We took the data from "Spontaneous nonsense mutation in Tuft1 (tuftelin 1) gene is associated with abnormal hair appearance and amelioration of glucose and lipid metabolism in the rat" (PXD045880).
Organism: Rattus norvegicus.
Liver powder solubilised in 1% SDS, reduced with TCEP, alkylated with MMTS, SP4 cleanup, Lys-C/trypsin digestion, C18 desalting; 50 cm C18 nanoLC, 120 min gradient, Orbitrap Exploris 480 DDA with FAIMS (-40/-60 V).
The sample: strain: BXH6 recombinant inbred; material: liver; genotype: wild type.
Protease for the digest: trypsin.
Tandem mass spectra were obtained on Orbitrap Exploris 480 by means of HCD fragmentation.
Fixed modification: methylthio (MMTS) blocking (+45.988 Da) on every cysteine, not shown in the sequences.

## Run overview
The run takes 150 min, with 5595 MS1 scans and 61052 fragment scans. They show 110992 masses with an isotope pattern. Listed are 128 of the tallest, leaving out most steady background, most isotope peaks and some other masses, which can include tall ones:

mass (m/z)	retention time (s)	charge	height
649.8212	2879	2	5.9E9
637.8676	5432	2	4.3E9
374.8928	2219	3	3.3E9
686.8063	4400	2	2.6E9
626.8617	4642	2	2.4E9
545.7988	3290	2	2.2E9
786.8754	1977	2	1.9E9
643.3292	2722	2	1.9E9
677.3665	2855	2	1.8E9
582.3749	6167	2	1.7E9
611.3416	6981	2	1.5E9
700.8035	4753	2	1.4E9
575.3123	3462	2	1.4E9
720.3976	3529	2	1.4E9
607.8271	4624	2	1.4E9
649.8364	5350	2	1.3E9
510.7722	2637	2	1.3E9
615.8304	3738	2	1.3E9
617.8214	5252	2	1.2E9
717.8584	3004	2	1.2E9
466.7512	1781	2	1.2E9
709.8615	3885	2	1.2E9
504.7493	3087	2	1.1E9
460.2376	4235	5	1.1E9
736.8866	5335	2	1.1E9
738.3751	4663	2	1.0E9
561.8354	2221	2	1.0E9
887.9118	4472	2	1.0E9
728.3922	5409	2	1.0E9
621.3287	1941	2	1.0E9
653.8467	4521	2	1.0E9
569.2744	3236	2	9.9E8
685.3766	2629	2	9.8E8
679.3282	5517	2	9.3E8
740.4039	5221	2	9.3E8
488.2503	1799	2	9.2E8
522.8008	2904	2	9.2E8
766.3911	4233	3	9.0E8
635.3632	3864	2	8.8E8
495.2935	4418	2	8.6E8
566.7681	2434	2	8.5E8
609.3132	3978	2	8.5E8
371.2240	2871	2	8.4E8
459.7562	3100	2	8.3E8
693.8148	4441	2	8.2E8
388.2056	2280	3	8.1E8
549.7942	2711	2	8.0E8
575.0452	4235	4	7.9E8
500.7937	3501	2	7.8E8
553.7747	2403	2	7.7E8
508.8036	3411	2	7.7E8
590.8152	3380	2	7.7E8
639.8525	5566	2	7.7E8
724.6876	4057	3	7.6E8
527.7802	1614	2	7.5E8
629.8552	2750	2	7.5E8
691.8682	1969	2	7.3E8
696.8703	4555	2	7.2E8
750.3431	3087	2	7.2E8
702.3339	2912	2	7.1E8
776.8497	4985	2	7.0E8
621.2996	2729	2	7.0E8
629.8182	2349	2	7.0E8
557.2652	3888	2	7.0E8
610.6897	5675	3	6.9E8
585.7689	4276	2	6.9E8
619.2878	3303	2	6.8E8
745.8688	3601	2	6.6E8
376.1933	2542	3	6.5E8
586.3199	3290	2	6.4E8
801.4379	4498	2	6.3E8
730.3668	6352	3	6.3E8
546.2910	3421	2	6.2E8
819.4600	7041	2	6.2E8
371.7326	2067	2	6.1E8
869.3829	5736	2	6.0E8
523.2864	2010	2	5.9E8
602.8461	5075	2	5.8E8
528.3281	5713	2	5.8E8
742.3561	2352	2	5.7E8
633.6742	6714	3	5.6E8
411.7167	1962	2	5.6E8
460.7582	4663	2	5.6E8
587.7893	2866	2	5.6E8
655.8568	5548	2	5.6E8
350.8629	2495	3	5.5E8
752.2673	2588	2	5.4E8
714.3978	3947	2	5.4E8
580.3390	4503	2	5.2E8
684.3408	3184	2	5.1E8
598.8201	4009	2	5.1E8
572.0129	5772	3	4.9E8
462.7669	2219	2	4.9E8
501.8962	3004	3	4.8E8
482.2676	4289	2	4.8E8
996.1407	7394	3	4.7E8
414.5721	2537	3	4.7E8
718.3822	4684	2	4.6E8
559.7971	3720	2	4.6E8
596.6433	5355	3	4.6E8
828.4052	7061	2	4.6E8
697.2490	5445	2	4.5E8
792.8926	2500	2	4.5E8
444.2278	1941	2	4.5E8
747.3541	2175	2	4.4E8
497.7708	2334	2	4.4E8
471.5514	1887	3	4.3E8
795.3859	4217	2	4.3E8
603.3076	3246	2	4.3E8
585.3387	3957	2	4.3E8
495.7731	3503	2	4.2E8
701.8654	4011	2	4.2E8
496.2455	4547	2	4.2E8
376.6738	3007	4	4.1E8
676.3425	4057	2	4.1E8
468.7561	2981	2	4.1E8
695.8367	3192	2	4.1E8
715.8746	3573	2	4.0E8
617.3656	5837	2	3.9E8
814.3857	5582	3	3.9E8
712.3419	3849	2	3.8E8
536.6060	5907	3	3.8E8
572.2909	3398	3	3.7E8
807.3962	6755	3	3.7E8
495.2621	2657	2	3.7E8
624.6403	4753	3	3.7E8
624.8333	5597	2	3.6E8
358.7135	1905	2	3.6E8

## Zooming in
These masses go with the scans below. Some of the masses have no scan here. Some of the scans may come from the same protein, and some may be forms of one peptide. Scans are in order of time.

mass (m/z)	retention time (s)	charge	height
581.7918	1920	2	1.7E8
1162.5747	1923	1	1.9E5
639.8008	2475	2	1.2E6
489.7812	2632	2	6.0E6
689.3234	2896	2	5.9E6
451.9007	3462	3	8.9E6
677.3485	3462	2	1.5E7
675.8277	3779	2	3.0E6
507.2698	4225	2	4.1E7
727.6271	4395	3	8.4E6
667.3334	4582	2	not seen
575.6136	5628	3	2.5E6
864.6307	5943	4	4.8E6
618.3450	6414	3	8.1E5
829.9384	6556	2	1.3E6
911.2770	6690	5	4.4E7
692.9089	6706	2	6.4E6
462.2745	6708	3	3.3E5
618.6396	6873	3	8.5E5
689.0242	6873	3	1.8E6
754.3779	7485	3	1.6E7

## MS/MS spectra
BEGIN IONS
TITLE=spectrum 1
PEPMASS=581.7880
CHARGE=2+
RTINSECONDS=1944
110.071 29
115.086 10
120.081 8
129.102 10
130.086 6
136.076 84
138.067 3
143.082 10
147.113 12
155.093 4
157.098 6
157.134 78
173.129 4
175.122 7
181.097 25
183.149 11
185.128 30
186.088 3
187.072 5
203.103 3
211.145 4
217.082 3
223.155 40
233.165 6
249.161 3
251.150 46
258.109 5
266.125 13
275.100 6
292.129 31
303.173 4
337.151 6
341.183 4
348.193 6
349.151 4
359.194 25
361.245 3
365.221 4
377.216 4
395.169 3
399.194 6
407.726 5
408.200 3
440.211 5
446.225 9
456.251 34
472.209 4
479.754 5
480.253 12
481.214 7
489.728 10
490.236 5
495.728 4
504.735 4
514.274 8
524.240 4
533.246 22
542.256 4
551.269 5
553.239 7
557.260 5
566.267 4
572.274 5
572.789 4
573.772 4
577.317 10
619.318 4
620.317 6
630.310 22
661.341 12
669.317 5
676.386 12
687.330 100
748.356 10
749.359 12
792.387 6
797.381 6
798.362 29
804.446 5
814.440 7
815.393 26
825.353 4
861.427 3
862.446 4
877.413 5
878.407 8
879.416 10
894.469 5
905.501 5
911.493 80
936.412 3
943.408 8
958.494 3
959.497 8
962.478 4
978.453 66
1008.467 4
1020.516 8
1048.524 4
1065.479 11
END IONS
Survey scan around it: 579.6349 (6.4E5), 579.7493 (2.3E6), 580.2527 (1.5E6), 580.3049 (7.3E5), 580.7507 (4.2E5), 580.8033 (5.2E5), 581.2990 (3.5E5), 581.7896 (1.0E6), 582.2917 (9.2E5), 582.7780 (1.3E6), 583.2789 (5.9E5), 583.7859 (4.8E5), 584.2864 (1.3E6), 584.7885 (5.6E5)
Ion assignments: 147.113 -> y1 | 359.194 -> y3 | 446.225 -> y4 | 630.310 -> y6 | 687.330 -> y7 | 815.393 -> y8 | 408.200 -> y8^2 | 978.453 -> y9 | 489.728 -> y9^2 | 185.128 -> b2 | 348.193 -> b3 | 129.102 -> y1-H2O | 130.086 -> y1-NH3 | 341.183 -> y3-H2O | 669.317 -> y7-H2O | 797.381 -> y8-H2O | 798.362 -> y8-NH3 | 399.194 -> y8-H2O^2 | 481.214 -> y9-NH3^2 | 157.134 -> a2 | 572.789 -> prec-H2O^2 | 186.088 -> internal QG | 292.129 -> internal YQ | 349.151 -> internal YQG | 136.076 -> imm. Y
Rank 1: AIYQGPSSPDK, probability 90%

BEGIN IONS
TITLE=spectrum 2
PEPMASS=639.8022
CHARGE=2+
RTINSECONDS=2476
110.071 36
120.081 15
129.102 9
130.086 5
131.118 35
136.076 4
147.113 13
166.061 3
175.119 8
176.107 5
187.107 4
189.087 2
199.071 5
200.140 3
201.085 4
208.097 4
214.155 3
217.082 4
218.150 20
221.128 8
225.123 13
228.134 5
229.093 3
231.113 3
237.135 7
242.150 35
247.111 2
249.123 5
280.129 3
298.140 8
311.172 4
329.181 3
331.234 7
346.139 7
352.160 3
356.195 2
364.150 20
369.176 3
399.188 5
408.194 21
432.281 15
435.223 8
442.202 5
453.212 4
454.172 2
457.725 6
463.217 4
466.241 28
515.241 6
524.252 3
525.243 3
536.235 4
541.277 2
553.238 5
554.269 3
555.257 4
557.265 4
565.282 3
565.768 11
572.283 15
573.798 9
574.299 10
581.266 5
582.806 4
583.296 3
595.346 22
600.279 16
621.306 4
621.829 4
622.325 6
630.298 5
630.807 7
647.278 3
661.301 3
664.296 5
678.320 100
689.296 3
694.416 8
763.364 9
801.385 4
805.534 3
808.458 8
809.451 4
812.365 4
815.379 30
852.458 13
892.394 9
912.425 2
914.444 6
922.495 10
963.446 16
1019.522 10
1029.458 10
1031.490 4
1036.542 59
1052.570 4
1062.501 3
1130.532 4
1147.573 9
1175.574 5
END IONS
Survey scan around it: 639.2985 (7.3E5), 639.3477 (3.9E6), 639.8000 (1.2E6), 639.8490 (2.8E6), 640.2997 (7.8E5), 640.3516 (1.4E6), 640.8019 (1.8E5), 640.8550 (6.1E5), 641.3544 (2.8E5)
Ion assignments: 147.113 -> y1 | 536.235 -> y4 | 664.296 -> y5 | 763.364 -> y6 | 892.394 -> y7 | 963.446 -> y8 | 1062.501 -> y9 | 217.082 -> b2 | 129.102 -> y1-H2O | 130.086 -> y1-NH3 | 647.278 -> y5-NH3 | 199.071 -> b2-H2O | 298.140 -> b3-H2O | 369.176 -> b4-H2O | 189.087 -> a2
Rank 1: ESVAEVQEMEK, probability 90%

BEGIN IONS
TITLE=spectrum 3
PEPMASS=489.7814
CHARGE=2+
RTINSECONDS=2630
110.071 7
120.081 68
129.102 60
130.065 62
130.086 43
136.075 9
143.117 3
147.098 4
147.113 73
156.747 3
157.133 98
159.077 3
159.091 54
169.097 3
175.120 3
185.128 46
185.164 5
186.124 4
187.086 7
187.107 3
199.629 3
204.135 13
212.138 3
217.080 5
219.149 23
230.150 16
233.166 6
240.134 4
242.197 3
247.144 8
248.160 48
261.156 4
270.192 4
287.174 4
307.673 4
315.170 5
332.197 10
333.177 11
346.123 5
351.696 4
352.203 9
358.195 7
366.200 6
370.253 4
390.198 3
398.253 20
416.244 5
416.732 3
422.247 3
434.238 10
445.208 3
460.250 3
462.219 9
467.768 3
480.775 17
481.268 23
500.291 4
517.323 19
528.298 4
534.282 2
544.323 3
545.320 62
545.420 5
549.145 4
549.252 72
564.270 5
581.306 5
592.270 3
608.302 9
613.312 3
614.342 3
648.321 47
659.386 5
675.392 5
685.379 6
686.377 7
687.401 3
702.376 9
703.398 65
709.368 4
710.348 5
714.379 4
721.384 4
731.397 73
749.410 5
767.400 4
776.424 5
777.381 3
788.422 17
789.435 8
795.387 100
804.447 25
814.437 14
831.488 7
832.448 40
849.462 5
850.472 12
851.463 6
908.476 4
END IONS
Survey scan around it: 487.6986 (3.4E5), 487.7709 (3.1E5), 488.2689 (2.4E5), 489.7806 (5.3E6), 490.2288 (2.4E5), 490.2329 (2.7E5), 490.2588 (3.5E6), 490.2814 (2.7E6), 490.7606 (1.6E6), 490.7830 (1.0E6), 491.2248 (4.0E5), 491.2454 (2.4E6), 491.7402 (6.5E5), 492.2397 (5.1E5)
Ion assignments: 147.113 -> y1 | 248.160 -> y2 | 434.238 -> y3 | 581.306 -> y4 | 709.368 -> y5 | 270.192 -> b2 | 398.253 -> b3 | 545.320 -> b4 | 731.397 -> b5 | 366.200 -> b5^2 | 832.448 -> b6 | 416.732 -> b6^2 | 129.102 -> y1-H2O | 130.086 -> y1-NH3 | 230.150 -> y2-H2O | 804.447 -> y6-H2O | 528.298 -> b4-NH3 | 714.379 -> b5-NH3 | 814.437 -> b6-H2O | 242.197 -> a2 | 370.253 -> a3 | 517.323 -> a4 | 480.775 -> prec-H2O^2 | 481.268 -> prec-NH3^2 | 120.081 -> imm. F | 159.091 -> imm. W
Rank 1: RLQFWTK, probability 98%

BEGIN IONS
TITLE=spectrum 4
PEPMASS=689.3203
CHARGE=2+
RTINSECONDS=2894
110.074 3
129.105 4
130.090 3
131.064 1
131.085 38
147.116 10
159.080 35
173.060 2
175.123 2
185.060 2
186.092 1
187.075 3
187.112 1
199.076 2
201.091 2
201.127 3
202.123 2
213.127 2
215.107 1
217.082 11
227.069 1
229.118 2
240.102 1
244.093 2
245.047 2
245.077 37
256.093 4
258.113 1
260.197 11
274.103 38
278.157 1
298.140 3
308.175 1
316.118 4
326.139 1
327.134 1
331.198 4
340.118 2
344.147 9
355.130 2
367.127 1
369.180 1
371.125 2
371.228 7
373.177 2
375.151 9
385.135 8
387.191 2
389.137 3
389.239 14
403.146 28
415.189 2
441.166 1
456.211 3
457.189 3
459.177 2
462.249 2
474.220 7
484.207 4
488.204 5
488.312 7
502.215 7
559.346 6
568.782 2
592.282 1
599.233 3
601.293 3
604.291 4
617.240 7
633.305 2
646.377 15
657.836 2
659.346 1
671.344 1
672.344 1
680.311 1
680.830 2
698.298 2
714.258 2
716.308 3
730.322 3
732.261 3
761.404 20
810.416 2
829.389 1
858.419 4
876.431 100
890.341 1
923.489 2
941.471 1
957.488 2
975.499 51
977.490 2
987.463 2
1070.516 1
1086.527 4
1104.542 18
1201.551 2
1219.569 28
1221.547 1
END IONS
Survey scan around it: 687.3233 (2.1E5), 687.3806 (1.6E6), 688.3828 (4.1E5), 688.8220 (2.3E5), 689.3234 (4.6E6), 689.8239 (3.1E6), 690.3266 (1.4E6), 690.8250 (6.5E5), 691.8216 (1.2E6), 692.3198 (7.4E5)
Ion assignments: 260.197 -> y2 | 389.239 -> y3 | 488.312 -> y4 | 559.346 -> y5 | 646.377 -> y6 | 761.404 -> y7 | 876.431 -> y8 | 975.499 -> y9 | 1104.542 -> y10 | 1219.569 -> y11 | 274.103 -> b3 | 403.146 -> b4 | 502.215 -> b5 | 617.240 -> b6 | 732.261 -> b7 | 890.341 -> b9 | 371.228 -> y3-H2O | 858.419 -> y8-H2O | 957.488 -> y9-H2O | 1086.527 -> y10-H2O | 1201.551 -> y11-H2O | 256.093 -> b3-H2O | 385.135 -> b4-H2O | 484.207 -> b5-H2O | 599.233 -> b6-H2O | 714.258 -> b7-H2O | 375.151 -> a4 | 474.220 -> a5 | 680.311 -> prec-H2O^2 | 217.082 -> internal DE-CO | 229.118 -> internal EV | 245.077 -> internal DE | 344.147 -> internal DEV
Rank 1: SADEVDDSAVELK, probability 99%

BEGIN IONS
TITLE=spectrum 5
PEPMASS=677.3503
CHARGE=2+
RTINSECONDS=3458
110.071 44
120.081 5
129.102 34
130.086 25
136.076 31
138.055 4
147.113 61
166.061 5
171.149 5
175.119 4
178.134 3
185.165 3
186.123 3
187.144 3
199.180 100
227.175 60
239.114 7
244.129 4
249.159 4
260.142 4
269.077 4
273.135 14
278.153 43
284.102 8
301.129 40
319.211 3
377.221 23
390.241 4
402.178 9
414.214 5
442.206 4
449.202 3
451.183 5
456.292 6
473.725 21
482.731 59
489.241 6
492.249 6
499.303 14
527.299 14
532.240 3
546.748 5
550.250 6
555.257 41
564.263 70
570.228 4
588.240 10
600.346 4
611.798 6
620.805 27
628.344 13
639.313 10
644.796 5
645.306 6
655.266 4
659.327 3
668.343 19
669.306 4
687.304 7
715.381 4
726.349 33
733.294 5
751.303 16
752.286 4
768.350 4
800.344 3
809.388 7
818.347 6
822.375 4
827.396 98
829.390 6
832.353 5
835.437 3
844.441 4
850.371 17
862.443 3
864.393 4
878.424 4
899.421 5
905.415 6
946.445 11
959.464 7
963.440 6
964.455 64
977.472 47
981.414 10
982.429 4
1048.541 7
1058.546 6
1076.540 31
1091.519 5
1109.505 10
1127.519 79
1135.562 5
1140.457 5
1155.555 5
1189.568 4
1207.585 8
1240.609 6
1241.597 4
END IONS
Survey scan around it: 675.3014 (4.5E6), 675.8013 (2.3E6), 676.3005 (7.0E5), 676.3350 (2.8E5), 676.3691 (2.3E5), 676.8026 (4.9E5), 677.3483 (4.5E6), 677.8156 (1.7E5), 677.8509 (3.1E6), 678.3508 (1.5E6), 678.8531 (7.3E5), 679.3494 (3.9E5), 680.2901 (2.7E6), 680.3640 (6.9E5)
Ion assignments: 147.113 -> y1 | 278.153 -> y2 | 377.221 -> y3 | 492.249 -> y4 | 639.313 -> y5 | 726.349 -> y6 | 827.396 -> y7 | 964.455 -> y8 | 482.731 -> y8^2 | 1127.519 -> y9 | 564.263 -> y9^2 | 1240.609 -> y10 | 620.805 -> y10^2 | 227.175 -> b2 | 390.241 -> b3 | 527.299 -> b4 | 628.344 -> b5 | 715.381 -> b6 | 862.443 -> b7 | 977.472 -> b8 | 489.241 -> b8^2 | 1076.540 -> b9 | 1207.585 -> b10 | 129.102 -> y1-H2O | 130.086 -> y1-NH3 | 260.142 -> y2-H2O | 809.388 -> y7-H2O | 946.445 -> y8-H2O | 473.725 -> y8-H2O^2 | 1109.505 -> y9-H2O | 555.257 -> y9-H2O^2 | 611.798 -> y10-H2O^2 | 844.441 -> b7-H2O | 959.464 -> b8-H2O | 1189.568 -> b10-H2O | 199.180 -> a2 | 499.303 -> a4 | 600.346 -> a5 | 1048.541 -> a9 | 668.343 -> prec-H2O^2 | 239.114 -> internal HT | 273.135 -> internal YH-CO | 301.129 -> internal YH | 402.178 -> internal YHT | 414.214 -> internal IYH | 449.202 -> internal SFDV | 451.183 -> internal TSFD | 110.071 -> imm. H | 120.081 -> imm. F | 136.076 -> imm. Y
Rank 1: IIYHTSFDVMK, probability 99%

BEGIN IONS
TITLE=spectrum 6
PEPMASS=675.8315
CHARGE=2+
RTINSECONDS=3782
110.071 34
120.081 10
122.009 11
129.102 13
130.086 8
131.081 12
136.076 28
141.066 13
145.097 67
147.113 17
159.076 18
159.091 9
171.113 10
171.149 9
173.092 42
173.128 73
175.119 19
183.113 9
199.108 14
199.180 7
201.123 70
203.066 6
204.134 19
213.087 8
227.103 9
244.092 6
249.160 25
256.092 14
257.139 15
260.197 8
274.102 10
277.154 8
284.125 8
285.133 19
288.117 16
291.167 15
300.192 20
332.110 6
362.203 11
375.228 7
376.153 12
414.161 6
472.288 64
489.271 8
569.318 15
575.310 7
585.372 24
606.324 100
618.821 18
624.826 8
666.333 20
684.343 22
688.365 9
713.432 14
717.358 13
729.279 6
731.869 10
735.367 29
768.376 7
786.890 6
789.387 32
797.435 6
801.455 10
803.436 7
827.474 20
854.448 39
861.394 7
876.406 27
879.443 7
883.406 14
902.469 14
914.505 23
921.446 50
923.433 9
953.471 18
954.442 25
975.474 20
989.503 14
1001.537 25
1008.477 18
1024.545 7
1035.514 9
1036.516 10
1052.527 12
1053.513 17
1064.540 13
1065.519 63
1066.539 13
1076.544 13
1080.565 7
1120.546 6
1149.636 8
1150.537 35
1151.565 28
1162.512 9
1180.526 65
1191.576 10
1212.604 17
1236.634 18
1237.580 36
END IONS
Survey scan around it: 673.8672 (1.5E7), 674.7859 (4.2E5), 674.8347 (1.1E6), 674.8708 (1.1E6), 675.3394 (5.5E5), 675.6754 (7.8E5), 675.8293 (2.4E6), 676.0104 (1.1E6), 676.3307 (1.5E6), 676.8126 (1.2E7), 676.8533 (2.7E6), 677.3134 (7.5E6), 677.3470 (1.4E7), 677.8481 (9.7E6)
Ion assignments: 175.119 -> y1 | 472.288 -> y4 | 585.372 -> y5 | 713.432 -> y6 | 827.474 -> y7 | 914.505 -> y8 | 1001.537 -> y9 | 1150.537 -> y10 | 201.123 -> b2 | 183.113 -> b2-H2O | 332.110 -> b3-H2O | 173.128 -> a2
Rank 1: ISCSSNQLPTVR, probability 99%
Probably co-isolated: TADGSWEPFASGK [z=2] - 147.113 -> y1 | 173.092 -> b2 | 204.134 -> y2 | 288.117 -> b3 | 291.167 -> y3 | 362.203 -> y4 | 606.324 -> y6 | 735.367 -> y7 | 921.446 -> y8 | 1008.477 -> y9 | 1180.526 -> y11

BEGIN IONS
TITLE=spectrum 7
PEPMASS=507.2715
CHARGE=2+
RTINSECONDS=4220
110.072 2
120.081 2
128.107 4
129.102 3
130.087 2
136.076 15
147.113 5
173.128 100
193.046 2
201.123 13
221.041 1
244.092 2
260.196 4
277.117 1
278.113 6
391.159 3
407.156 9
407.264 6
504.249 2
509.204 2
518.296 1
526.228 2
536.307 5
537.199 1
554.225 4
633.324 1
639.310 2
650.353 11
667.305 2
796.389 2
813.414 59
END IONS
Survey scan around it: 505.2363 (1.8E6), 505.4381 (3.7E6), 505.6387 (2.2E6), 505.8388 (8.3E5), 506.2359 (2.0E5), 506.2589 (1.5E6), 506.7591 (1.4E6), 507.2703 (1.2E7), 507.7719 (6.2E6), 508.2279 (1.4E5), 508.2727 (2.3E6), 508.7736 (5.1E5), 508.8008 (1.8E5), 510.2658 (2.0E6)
Ion assignments: 147.113 -> y1 | 260.196 -> y2 | 407.264 -> y3 | 536.307 -> y4 | 650.353 -> y5 | 813.414 -> y6 | 201.123 -> b2 | 129.102 -> y1-H2O | 130.087 -> y1-NH3 | 518.296 -> y4-H2O | 633.324 -> y5-NH3 | 796.389 -> y6-NH3 | 173.128 -> a2 | 244.092 -> internal NE | 277.117 -> internal EF | 278.113 -> internal YN | 391.159 -> internal NEF | 407.156 -> internal YNE | 504.249 -> internal NEFL | 554.225 -> internal YNEF | 120.081 -> imm. F | 136.076 -> imm. Y
Rank 1: SIYNEFLK, probability 99%

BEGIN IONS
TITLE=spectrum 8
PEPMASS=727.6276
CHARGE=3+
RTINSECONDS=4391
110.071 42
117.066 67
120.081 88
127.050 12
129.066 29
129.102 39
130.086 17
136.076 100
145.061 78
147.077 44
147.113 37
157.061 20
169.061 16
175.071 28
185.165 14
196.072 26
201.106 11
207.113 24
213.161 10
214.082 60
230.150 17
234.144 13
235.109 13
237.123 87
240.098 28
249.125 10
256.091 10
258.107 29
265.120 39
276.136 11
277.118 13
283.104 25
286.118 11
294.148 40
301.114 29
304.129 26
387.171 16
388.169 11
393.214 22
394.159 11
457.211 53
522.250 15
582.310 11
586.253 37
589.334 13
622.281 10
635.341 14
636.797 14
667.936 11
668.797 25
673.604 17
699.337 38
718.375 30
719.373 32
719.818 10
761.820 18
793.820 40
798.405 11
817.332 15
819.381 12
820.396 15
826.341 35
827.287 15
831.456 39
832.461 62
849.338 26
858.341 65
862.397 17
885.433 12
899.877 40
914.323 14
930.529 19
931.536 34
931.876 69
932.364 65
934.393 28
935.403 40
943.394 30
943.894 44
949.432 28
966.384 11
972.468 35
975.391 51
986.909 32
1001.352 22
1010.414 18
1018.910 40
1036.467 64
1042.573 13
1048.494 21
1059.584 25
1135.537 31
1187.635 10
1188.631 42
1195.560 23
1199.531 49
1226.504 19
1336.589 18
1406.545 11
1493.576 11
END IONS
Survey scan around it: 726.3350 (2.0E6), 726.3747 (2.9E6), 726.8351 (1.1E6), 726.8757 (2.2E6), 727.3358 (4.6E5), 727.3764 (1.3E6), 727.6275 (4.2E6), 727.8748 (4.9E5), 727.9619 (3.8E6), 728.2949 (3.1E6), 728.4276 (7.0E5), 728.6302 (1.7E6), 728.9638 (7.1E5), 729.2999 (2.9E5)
Ion assignments: 147.113 -> y1 | 294.148 -> y2 | 457.211 -> y3 | 586.253 -> y4 | 699.337 -> y5 | 862.397 -> y6 | 949.432 -> y7 | 1036.467 -> y8 | 1199.531 -> y9 | 1336.589 -> y10 | 668.797 -> y10^2 | 793.820 -> y12^2 | 858.341 -> y13^2 | 931.876 -> y14^2 | 975.391 -> y15^2 | 1018.910 -> y16^2 | 145.061 -> b2 | 129.102 -> y1-H2O | 130.086 -> y1-NH3 | 230.150 -> y2-CH4SO | 276.136 -> y2-H2O | 277.118 -> y2-NH3 | 393.214 -> y3-CH4SO | 635.341 -> y5-CH4SO | 798.405 -> y6-CH4SO | 885.433 -> y7-CH4SO | 972.468 -> y8-CH4SO | 1135.537 -> y9-CH4SO | 636.797 -> y10-CH4SO^2 | 761.820 -> y12-CH4SO^2 | 826.341 -> y13-CH4SO^2 | 849.338 -> y13-H2O^2 | 899.877 -> y14-CH4SO^2 | 943.394 -> y15-CH4SO^2 | 966.384 -> y15-H2O^2 | 986.909 -> y16-CH4SO^2 | 127.050 -> b2-H2O | 214.082 -> b3-H2O | 301.114 -> b4-H2O | 117.066 -> a2 | 147.077 -> internal SS-CO | 157.061 -> internal SS-H2O | 175.071 -> internal SS | 207.113 -> internal SF-CO | 235.109 -> internal SF | 110.071 -> imm. H | 120.081 -> imm. F | 136.076 -> imm. Y | 943.894 -> y15-CH4SO^2 iso1
Rank 1: GSSSFECTHYSSYLEYM(ox)K, probability 99%

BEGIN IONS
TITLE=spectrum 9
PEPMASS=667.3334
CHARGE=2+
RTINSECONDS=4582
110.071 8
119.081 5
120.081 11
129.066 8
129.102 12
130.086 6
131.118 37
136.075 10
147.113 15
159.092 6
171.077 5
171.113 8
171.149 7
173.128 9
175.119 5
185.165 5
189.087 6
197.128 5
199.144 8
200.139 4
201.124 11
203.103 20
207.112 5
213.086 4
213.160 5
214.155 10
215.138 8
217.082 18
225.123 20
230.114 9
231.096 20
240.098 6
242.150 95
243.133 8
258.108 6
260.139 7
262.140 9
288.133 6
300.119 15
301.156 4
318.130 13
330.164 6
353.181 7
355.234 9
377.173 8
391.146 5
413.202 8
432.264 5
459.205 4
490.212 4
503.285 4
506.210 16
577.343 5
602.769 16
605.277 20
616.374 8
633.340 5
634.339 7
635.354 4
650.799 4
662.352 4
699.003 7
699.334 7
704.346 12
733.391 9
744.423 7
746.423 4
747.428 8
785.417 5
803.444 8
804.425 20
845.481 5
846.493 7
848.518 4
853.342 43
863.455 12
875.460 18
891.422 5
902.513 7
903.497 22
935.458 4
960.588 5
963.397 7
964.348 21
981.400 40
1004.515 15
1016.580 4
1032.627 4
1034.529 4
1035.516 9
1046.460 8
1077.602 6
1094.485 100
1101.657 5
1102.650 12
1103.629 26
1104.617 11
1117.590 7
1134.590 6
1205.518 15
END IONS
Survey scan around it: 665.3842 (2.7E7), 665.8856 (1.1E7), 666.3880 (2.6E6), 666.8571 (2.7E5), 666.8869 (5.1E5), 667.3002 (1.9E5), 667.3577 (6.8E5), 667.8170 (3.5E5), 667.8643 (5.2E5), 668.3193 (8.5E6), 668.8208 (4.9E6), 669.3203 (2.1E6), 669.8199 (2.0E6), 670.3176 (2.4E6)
Ion assignments: 147.113 -> y1 | 503.285 -> y4 | 616.374 -> y5 | 744.423 -> y6 | 875.460 -> y7 | 1004.515 -> y8 | 1117.590 -> y9 | 217.082 -> b2 | 330.164 -> b3 | 459.205 -> b4 | 129.102 -> y1-H2O | 130.086 -> y1-NH3 | 189.087 -> a2
Rank 1: TDLEMQIENLK, probability 90%
Probably co-isolated: LQIQCVVEDDK [z=2] - 242.150 -> b2 | 262.140 -> y2 | 355.234 -> b3 | 506.210 -> y4 | 605.277 -> y5 | 704.346 -> y6 | 853.342 -> y7 | 981.400 -> y8 | 1094.485 -> y9

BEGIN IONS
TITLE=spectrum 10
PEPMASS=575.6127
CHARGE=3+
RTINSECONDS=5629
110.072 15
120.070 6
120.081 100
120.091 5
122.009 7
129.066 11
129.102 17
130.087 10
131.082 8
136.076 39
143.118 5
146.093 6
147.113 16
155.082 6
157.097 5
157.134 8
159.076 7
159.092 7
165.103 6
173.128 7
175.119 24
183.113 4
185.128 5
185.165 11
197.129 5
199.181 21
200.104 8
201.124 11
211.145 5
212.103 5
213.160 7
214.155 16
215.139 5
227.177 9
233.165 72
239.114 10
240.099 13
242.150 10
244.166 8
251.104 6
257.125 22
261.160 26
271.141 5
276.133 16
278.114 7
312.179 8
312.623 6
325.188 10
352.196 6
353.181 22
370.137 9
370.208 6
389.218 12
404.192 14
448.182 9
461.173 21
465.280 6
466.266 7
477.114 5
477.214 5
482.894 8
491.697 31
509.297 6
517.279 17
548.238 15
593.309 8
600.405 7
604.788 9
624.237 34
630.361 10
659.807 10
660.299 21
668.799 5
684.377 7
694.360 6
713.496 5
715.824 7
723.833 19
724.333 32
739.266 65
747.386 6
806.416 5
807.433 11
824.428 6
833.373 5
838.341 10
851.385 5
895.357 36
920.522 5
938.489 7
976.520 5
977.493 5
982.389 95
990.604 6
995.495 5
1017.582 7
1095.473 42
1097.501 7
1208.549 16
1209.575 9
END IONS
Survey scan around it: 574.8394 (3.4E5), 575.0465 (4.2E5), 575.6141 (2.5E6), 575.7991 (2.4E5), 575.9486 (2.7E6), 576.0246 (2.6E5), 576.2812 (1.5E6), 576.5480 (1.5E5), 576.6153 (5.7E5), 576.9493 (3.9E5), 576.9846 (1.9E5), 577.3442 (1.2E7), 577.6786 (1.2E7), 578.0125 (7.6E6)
Ion assignments: 175.119 -> y1 | 312.179 -> y2 | 461.173 -> y3 | 624.237 -> y4 | 312.623 -> y4^2 | 739.266 -> y5 | 370.137 -> y5^2 | 838.341 -> y6 | 895.357 -> y7 | 448.182 -> y7^2 | 982.389 -> y8 | 491.697 -> y8^2 | 1095.473 -> y9 | 548.238 -> y9^2 | 1208.549 -> y10 | 604.788 -> y10^2 | 261.160 -> b2 | 389.218 -> b3 | 517.279 -> b4 | 630.361 -> b5 | 659.807 -> y11-H2O^2 | 660.299 -> y11-NH3^2 | 723.833 -> y12-H2O^2 | 724.333 -> y12-NH3^2 | 233.165 -> a2 | 129.102 -> internal GV-CO | 157.097 -> internal GV | 173.128 -> internal LS-CO | 183.113 -> internal LS-H2O | 199.181 -> internal IL-CO | 201.124 -> internal LS | 214.155 -> internal QI-CO | 227.177 -> internal IL | 242.150 -> internal QI | 257.125 -> internal QQ | 276.133 -> internal FQ | 370.208 -> internal QQI | 404.192 -> internal FQQ | 110.072 -> imm. H | 120.081 -> imm. F | 136.076 -> imm. Y
Rank 1: LFQQILSGVDYCHR, probability 99%

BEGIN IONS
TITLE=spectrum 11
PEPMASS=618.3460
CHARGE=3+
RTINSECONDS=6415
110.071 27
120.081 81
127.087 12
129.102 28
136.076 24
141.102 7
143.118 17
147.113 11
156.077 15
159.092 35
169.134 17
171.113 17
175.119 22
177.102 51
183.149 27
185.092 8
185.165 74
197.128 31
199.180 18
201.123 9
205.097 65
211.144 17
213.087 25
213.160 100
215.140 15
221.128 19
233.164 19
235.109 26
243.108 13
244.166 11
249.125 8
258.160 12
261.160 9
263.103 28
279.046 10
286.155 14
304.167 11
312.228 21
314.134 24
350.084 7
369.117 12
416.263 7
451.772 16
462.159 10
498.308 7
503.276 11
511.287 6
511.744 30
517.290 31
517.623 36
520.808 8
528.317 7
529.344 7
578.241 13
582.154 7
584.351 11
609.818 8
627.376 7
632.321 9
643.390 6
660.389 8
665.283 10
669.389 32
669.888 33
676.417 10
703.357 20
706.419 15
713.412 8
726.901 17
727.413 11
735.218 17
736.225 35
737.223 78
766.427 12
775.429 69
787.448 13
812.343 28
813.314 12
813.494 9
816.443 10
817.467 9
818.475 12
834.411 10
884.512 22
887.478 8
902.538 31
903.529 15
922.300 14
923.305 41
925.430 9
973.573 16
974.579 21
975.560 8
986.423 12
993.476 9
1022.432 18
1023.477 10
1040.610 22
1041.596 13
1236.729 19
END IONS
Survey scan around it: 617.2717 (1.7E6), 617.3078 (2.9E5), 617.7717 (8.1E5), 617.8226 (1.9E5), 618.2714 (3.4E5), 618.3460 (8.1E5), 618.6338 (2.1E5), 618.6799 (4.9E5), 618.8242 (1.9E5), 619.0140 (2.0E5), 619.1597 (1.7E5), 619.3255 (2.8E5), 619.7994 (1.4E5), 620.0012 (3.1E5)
Ion assignments: 175.119 -> y1 | 416.263 -> y3 | 529.344 -> y4 | 676.417 -> y5 | 884.512 -> y7 | 1040.610 -> y9 | 520.808 -> y9^2 | 1236.729 -> y11 | 669.389 -> y12^2 | 726.901 -> y13^2 | 775.429 -> y14^2 | 517.290 -> y14^3 | 205.097 -> b2 | 304.167 -> b3 | 660.389 -> y12-H2O^2 | 766.427 -> y14-H2O^2 | 816.443 -> y15-NH3^2 | 286.155 -> b3-H2O | 177.102 -> a2 | 314.134 -> internal PDT | 110.071 -> imm. H | 120.081 -> imm. F | 517.623 -> y14^3 iso1 | 669.888 -> y12^2 iso1
Rank 1: GFVPDTPVGVAHFLLQR, probability 99%

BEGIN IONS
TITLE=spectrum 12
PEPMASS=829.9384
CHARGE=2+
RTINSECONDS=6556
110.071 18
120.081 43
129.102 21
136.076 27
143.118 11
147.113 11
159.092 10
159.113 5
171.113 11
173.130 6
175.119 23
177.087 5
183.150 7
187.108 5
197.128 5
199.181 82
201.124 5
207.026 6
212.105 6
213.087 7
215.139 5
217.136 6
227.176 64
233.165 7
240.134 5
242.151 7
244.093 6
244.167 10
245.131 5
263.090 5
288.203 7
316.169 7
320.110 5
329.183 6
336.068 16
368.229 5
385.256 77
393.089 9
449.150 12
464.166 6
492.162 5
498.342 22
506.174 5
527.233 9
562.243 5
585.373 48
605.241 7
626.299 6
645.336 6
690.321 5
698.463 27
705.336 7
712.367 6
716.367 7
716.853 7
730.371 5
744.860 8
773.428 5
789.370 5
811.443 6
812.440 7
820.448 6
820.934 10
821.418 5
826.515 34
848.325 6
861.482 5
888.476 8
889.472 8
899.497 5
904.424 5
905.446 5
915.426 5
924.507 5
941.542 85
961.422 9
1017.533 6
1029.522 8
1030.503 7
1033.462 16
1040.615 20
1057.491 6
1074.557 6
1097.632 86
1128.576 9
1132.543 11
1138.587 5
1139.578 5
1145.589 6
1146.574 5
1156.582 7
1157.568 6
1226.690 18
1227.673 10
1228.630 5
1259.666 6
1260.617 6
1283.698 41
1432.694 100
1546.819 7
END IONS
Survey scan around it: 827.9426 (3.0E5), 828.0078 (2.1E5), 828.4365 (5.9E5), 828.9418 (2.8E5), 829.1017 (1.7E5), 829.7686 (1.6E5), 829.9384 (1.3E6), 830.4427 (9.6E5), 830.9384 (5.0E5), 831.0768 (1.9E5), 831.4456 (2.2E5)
Ion assignments: 175.119 -> y1 | 288.203 -> y2 | 385.256 -> y3 | 498.342 -> y4 | 585.373 -> y5 | 698.463 -> y6 | 826.515 -> y7 | 941.542 -> y8 | 1040.615 -> y9 | 1097.632 -> y10 | 1283.698 -> y12 | 1432.694 -> y13 | 716.853 -> y13^2 | 227.176 -> b2 | 562.243 -> b5 | 961.422 -> b9 | 368.229 -> y3-NH3 | 199.181 -> a2 | 820.934 -> prec-H2O^2 | 821.418 -> prec-NH3^2 | 173.130 -> internal LS-CO | 201.124 -> internal LS | 207.026 -> internal CG | 242.151 -> internal QL | 244.093 -> internal DQ | 263.090 -> internal LC | 320.110 -> internal LCG | 329.183 -> internal QLS | 336.068 -> internal CGE | 393.089 -> internal CGEG | 449.150 -> internal LCGE
Rank 1: ILCGEGVDQLSLPLR, probability 99%

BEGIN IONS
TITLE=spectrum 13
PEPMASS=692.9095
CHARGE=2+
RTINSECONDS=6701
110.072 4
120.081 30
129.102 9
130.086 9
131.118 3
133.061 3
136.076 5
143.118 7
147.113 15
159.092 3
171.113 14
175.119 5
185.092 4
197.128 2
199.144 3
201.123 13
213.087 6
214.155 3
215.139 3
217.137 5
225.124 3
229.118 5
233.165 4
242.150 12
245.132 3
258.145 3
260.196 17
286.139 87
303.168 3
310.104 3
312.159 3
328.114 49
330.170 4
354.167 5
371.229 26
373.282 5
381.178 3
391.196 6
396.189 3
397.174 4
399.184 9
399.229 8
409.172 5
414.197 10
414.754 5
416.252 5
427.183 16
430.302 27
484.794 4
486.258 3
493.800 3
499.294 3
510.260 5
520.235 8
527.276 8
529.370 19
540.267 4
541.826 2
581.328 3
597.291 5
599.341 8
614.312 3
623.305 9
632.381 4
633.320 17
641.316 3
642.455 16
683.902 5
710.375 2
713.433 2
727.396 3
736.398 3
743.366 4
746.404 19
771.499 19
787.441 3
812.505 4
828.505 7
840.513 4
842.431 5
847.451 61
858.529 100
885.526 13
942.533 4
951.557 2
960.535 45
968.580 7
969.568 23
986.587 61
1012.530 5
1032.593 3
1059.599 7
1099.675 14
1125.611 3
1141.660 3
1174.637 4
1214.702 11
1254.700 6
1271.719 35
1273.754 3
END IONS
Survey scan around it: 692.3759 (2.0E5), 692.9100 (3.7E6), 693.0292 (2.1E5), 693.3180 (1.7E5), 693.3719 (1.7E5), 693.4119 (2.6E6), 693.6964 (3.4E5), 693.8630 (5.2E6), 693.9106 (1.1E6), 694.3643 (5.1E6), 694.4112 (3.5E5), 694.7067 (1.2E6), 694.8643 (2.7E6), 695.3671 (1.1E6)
Ion assignments: 147.113 -> y1 | 260.196 -> y2 | 373.282 -> y3 | 430.302 -> y4 | 529.370 -> y5 | 642.455 -> y6 | 771.499 -> y7 | 858.529 -> y8 | 986.587 -> y9 | 493.800 -> y9^2 | 1099.675 -> y10 | 1214.702 -> y11 | 1271.719 -> y12 | 171.113 -> b2 | 286.139 -> b3 | 614.312 -> b6 | 1012.530 -> b10 | 1125.611 -> b11 | 129.102 -> y1-H2O | 130.086 -> y1-NH3 | 840.513 -> y8-H2O | 968.580 -> y9-H2O | 969.568 -> y9-NH3 | 484.794 -> y9-H2O^2 | 541.826 -> y10-NH3^2 | 599.341 -> y11-NH3^2 | 1254.700 -> y12-NH3 | 510.260 -> b5-NH3 | 597.291 -> b6-NH3 | 143.118 -> a2 | 258.145 -> a3 | 683.902 -> prec-H2O^2 | 201.123 -> internal DL-CO | 214.155 -> internal LQ-CO | 229.118 -> internal DL | 242.150 -> internal LQ | 414.197 -> internal GDLQ
Rank 1: IGDLQSEIVGLLK, probability 99%

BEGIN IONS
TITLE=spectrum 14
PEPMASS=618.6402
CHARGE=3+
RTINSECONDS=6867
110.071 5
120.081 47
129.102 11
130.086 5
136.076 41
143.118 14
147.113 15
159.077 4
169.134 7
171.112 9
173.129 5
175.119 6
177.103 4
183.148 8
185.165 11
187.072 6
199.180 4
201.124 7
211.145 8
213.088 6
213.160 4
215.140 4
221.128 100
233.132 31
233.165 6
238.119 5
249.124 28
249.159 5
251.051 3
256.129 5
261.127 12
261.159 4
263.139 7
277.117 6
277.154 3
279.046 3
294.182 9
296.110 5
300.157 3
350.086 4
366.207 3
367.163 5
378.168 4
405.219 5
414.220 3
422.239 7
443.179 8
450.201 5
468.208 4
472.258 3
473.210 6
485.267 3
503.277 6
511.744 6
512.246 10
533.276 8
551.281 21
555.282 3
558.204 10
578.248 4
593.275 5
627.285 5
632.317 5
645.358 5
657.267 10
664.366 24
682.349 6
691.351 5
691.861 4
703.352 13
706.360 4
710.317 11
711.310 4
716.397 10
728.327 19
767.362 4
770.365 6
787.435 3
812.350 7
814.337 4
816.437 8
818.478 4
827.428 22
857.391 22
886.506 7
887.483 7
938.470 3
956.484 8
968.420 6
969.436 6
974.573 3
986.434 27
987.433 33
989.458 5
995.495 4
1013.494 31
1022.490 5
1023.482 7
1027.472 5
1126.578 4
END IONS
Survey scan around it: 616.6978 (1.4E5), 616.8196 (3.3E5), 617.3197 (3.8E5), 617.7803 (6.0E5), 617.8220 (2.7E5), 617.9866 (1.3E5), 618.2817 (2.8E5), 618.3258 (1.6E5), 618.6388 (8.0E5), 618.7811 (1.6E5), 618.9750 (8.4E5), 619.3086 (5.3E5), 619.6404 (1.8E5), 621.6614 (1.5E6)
Ion assignments: 147.113 -> y1 | 294.182 -> y2 | 422.239 -> y3 | 551.281 -> y4 | 664.366 -> y5 | 827.428 -> y6 | 414.220 -> y6^2 | 956.484 -> y7 | 1013.494 -> y8 | 1126.578 -> y9 | 691.351 -> y12^2 | 261.127 -> b2 | 473.210 -> b4 | 627.285 -> b6 | 728.327 -> b7 | 1027.472 -> b10 | 129.102 -> y1-H2O | 130.086 -> y1-NH3 | 277.154 -> y2-NH3 | 405.219 -> y3-NH3 | 533.276 -> y4-H2O | 938.470 -> y7-H2O | 995.495 -> y8-H2O | 555.282 -> y9-NH3^2 | 682.349 -> y12-H2O^2 | 710.317 -> b7-H2O | 233.132 -> a2 | 238.119 -> internal PGT-H2O | 256.129 -> internal PGT | 300.157 -> internal LGE | 367.163 -> internal PDPG | 468.208 -> internal PDPGT | 120.081 -> imm. F | 136.076 -> imm. Y
Rank 1: M(ox)LPDPGTLGEYIEQFK, probability 99%
Probably co-isolated: TFESLVDFCK [z=2] - 249.124 -> b2 | 296.110 -> y2 | 378.168 -> b3 | 443.179 -> y3 | 558.204 -> y4 | 857.391 -> y7 | 986.434 -> y8

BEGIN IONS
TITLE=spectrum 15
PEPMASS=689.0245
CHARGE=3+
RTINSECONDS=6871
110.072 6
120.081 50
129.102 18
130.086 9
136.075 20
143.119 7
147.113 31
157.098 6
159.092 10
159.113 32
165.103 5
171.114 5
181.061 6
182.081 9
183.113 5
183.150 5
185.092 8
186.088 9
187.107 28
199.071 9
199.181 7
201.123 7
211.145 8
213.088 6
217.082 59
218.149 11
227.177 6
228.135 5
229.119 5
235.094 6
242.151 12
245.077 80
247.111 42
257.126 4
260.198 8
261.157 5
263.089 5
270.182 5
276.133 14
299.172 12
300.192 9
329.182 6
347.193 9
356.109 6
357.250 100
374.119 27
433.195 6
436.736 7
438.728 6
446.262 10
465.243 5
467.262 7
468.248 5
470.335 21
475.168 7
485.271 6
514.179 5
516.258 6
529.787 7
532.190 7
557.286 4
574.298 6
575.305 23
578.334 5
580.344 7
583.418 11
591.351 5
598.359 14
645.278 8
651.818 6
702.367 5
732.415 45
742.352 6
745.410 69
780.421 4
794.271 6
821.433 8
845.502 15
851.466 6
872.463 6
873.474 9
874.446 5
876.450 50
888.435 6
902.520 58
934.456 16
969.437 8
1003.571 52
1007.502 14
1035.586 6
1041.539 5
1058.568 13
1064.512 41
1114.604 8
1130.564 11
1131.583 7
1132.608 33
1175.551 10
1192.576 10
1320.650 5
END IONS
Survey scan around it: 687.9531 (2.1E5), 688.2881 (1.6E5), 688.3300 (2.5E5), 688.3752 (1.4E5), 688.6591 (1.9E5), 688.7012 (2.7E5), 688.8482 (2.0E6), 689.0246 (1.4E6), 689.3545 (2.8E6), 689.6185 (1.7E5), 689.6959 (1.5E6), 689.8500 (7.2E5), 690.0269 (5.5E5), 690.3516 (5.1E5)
Ion assignments: 147.113 -> y1 | 218.149 -> y2 | 347.193 -> y3 | 446.262 -> y4 | 575.305 -> y5 | 876.450 -> y8 | 438.728 -> y8^2 | 1007.502 -> y9 | 1064.512 -> y10 | 1192.576 -> y11 | 187.107 -> b2 | 300.192 -> b3 | 485.271 -> b5 | 598.359 -> b6 | 873.474 -> b8 | 1058.568 -> b10 | 1320.650 -> b12 | 129.102 -> y1-H2O | 130.086 -> y1-NH3 | 201.123 -> y2-NH3 | 329.182 -> y3-H2O | 557.286 -> y5-H2O | 1175.551 -> y11-NH3 | 651.818 -> y12-H2O^2 | 467.262 -> b5-H2O | 468.248 -> b5-NH3 | 580.344 -> b6-H2O | 1041.539 -> b10-NH3 | 159.113 -> a2 | 299.172 -> internal IQG | 433.195 -> internal MMGI | 120.081 -> imm. F
Rank 1: SVIQGLFQQGMMGIEVEAK, probability 99%
Probably co-isolated: DEETGLCLLPLK [z=2] - 245.077 -> b2 | 260.198 -> y2 | 357.250 -> y3 | 374.119 -> b3 | 470.335 -> y4 | 475.168 -> b4 | 532.190 -> b5 | 583.418 -> y5 | 645.278 -> b6 | 732.415 -> y6 | 794.271 -> b7 | 845.502 -> y7 | 902.520 -> y8 | 1003.571 -> y9 | 1132.608 -> y10

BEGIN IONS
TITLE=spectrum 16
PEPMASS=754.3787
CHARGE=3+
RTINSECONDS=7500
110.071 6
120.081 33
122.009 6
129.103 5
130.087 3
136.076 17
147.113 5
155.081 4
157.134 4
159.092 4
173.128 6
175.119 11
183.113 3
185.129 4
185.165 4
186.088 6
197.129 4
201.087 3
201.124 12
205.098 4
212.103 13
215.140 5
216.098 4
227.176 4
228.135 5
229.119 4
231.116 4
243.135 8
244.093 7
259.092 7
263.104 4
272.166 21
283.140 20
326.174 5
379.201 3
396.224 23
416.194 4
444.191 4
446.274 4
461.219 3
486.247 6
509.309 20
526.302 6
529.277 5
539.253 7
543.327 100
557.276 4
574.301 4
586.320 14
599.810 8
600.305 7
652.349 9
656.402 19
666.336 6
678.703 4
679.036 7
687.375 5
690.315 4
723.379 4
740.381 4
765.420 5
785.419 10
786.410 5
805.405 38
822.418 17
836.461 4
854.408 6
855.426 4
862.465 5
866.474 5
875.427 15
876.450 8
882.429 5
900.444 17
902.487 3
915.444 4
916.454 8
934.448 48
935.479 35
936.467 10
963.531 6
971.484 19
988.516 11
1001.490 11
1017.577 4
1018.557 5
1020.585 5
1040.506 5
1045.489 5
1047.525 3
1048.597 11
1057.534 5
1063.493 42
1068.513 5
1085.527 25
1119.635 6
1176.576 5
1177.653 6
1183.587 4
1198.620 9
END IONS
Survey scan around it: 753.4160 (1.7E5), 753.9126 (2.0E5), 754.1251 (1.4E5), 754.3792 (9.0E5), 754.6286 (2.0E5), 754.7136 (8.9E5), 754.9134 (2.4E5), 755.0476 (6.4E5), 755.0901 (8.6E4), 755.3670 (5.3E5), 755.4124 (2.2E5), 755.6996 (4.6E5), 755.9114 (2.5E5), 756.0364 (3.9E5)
Ion assignments: 175.119 -> y1 | 446.274 -> y4 | 543.327 -> y5 | 272.166 -> y5^2 | 805.405 -> y7 | 934.448 -> y8 | 1063.493 -> y9 | 1176.576 -> y10 | 212.103 -> b2 | 283.140 -> b3 | 396.224 -> b4 | 509.309 -> b5 | 785.419 -> b7 | 900.444 -> b8 | 971.484 -> b9 | 1085.527 -> b10 | 1198.620 -> b11 | 526.302 -> y5-NH3 | 1045.489 -> y9-H2O | 379.201 -> b4-NH3 | 882.429 -> b8-H2O | 1057.534 -> a10 | 157.134 -> internal AI-CO | 173.128 -> internal TV-CO | 183.113 -> internal TV-H2O | 185.129 -> internal AI | 186.088 -> internal AN | 201.124 -> internal TV | 215.140 -> internal LE-CO | 227.176 -> internal II | 228.135 -> internal NL | 243.135 -> internal LE | 259.092 -> internal EE | 120.081 -> imm. F
Rank 1: NPAIIFEDANLEECIPATVR, probability 90%

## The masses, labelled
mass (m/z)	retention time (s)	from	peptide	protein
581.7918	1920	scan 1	AIYQGPSSPDK	Comt
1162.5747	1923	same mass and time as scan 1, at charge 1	AIYQGPSSPDK	Comt
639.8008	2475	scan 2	ESVAEVQEMEK	Iqsec1
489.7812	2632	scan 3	RLQFWTK	Ces2c (or a close relative)
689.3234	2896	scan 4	SADEVDDSAVELK	Col6a3
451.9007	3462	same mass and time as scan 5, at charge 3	IIYHTSFDVMK	Sult1c1
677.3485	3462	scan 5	IIYHTSFDVMK	Sult1c1
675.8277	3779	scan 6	ISCSSNQLPTVR	Col6a3
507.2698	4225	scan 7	SIYNEFLK	Aldh8a1
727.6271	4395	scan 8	GSSSFECTHYSSYLEYM(ox)K	Comt
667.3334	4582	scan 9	TDLEMQIENLK	Krt19 (or a close relative)
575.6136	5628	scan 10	LFQQILSGVDYCHR	Prkaa1
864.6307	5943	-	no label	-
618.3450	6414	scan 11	GFVPDTPVGVAHFLLQR	Iqsec1
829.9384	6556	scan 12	ILCGEGVDQLSLPLR	Aldh8a1
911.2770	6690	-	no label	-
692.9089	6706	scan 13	IGDLQSEIVGLLK	Col6a3
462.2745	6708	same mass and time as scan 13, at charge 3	IGDLQSEIVGLLK	Col6a3
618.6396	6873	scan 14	M(ox)LPDPGTLGEYIEQFK	Sult1c1
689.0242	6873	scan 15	SVIQGLFQQGMMGIEVEAK	Acadsb
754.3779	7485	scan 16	NPAIIFEDANLEECIPATVR	Aldh8a1

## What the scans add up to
- Scans 1 and 8: 2 peptides of Catechol O-methyltransferase (Comt, P22734). These scans cover residues 228-245 and 253-263 of its 264 residues.
- Scans 2 and 11: 2 peptides of IQ motif and SEC7 domain-containing protein 1 (Iqsec1, A0A0G2JUG7). These scans cover residues 549-565 and 858-868 of its 962 residues.
- Scans 4, 6 and 13: 3 peptides of Collagen alpha-3(VI) chain (Col6a3, A0A8I6AHL9). These scans cover residues 1002-1014, 1346-1358 and 1872-1883 of its 3316 residues.
- Scans 5 and 14: 2 peptides of Sulfotransferase 1C1 (Sult1c1, P50237). These scans cover residues 157-172 and 232-242 of its 304 residues.
- Scans 7, 12 and 16: 3 peptides of 2-aminomuconic semialdehyde dehydrogenase (Aldh8a1, D3ZXY4). These scans cover residues 258-277, 298-305 and 352-366 of its 487 residues.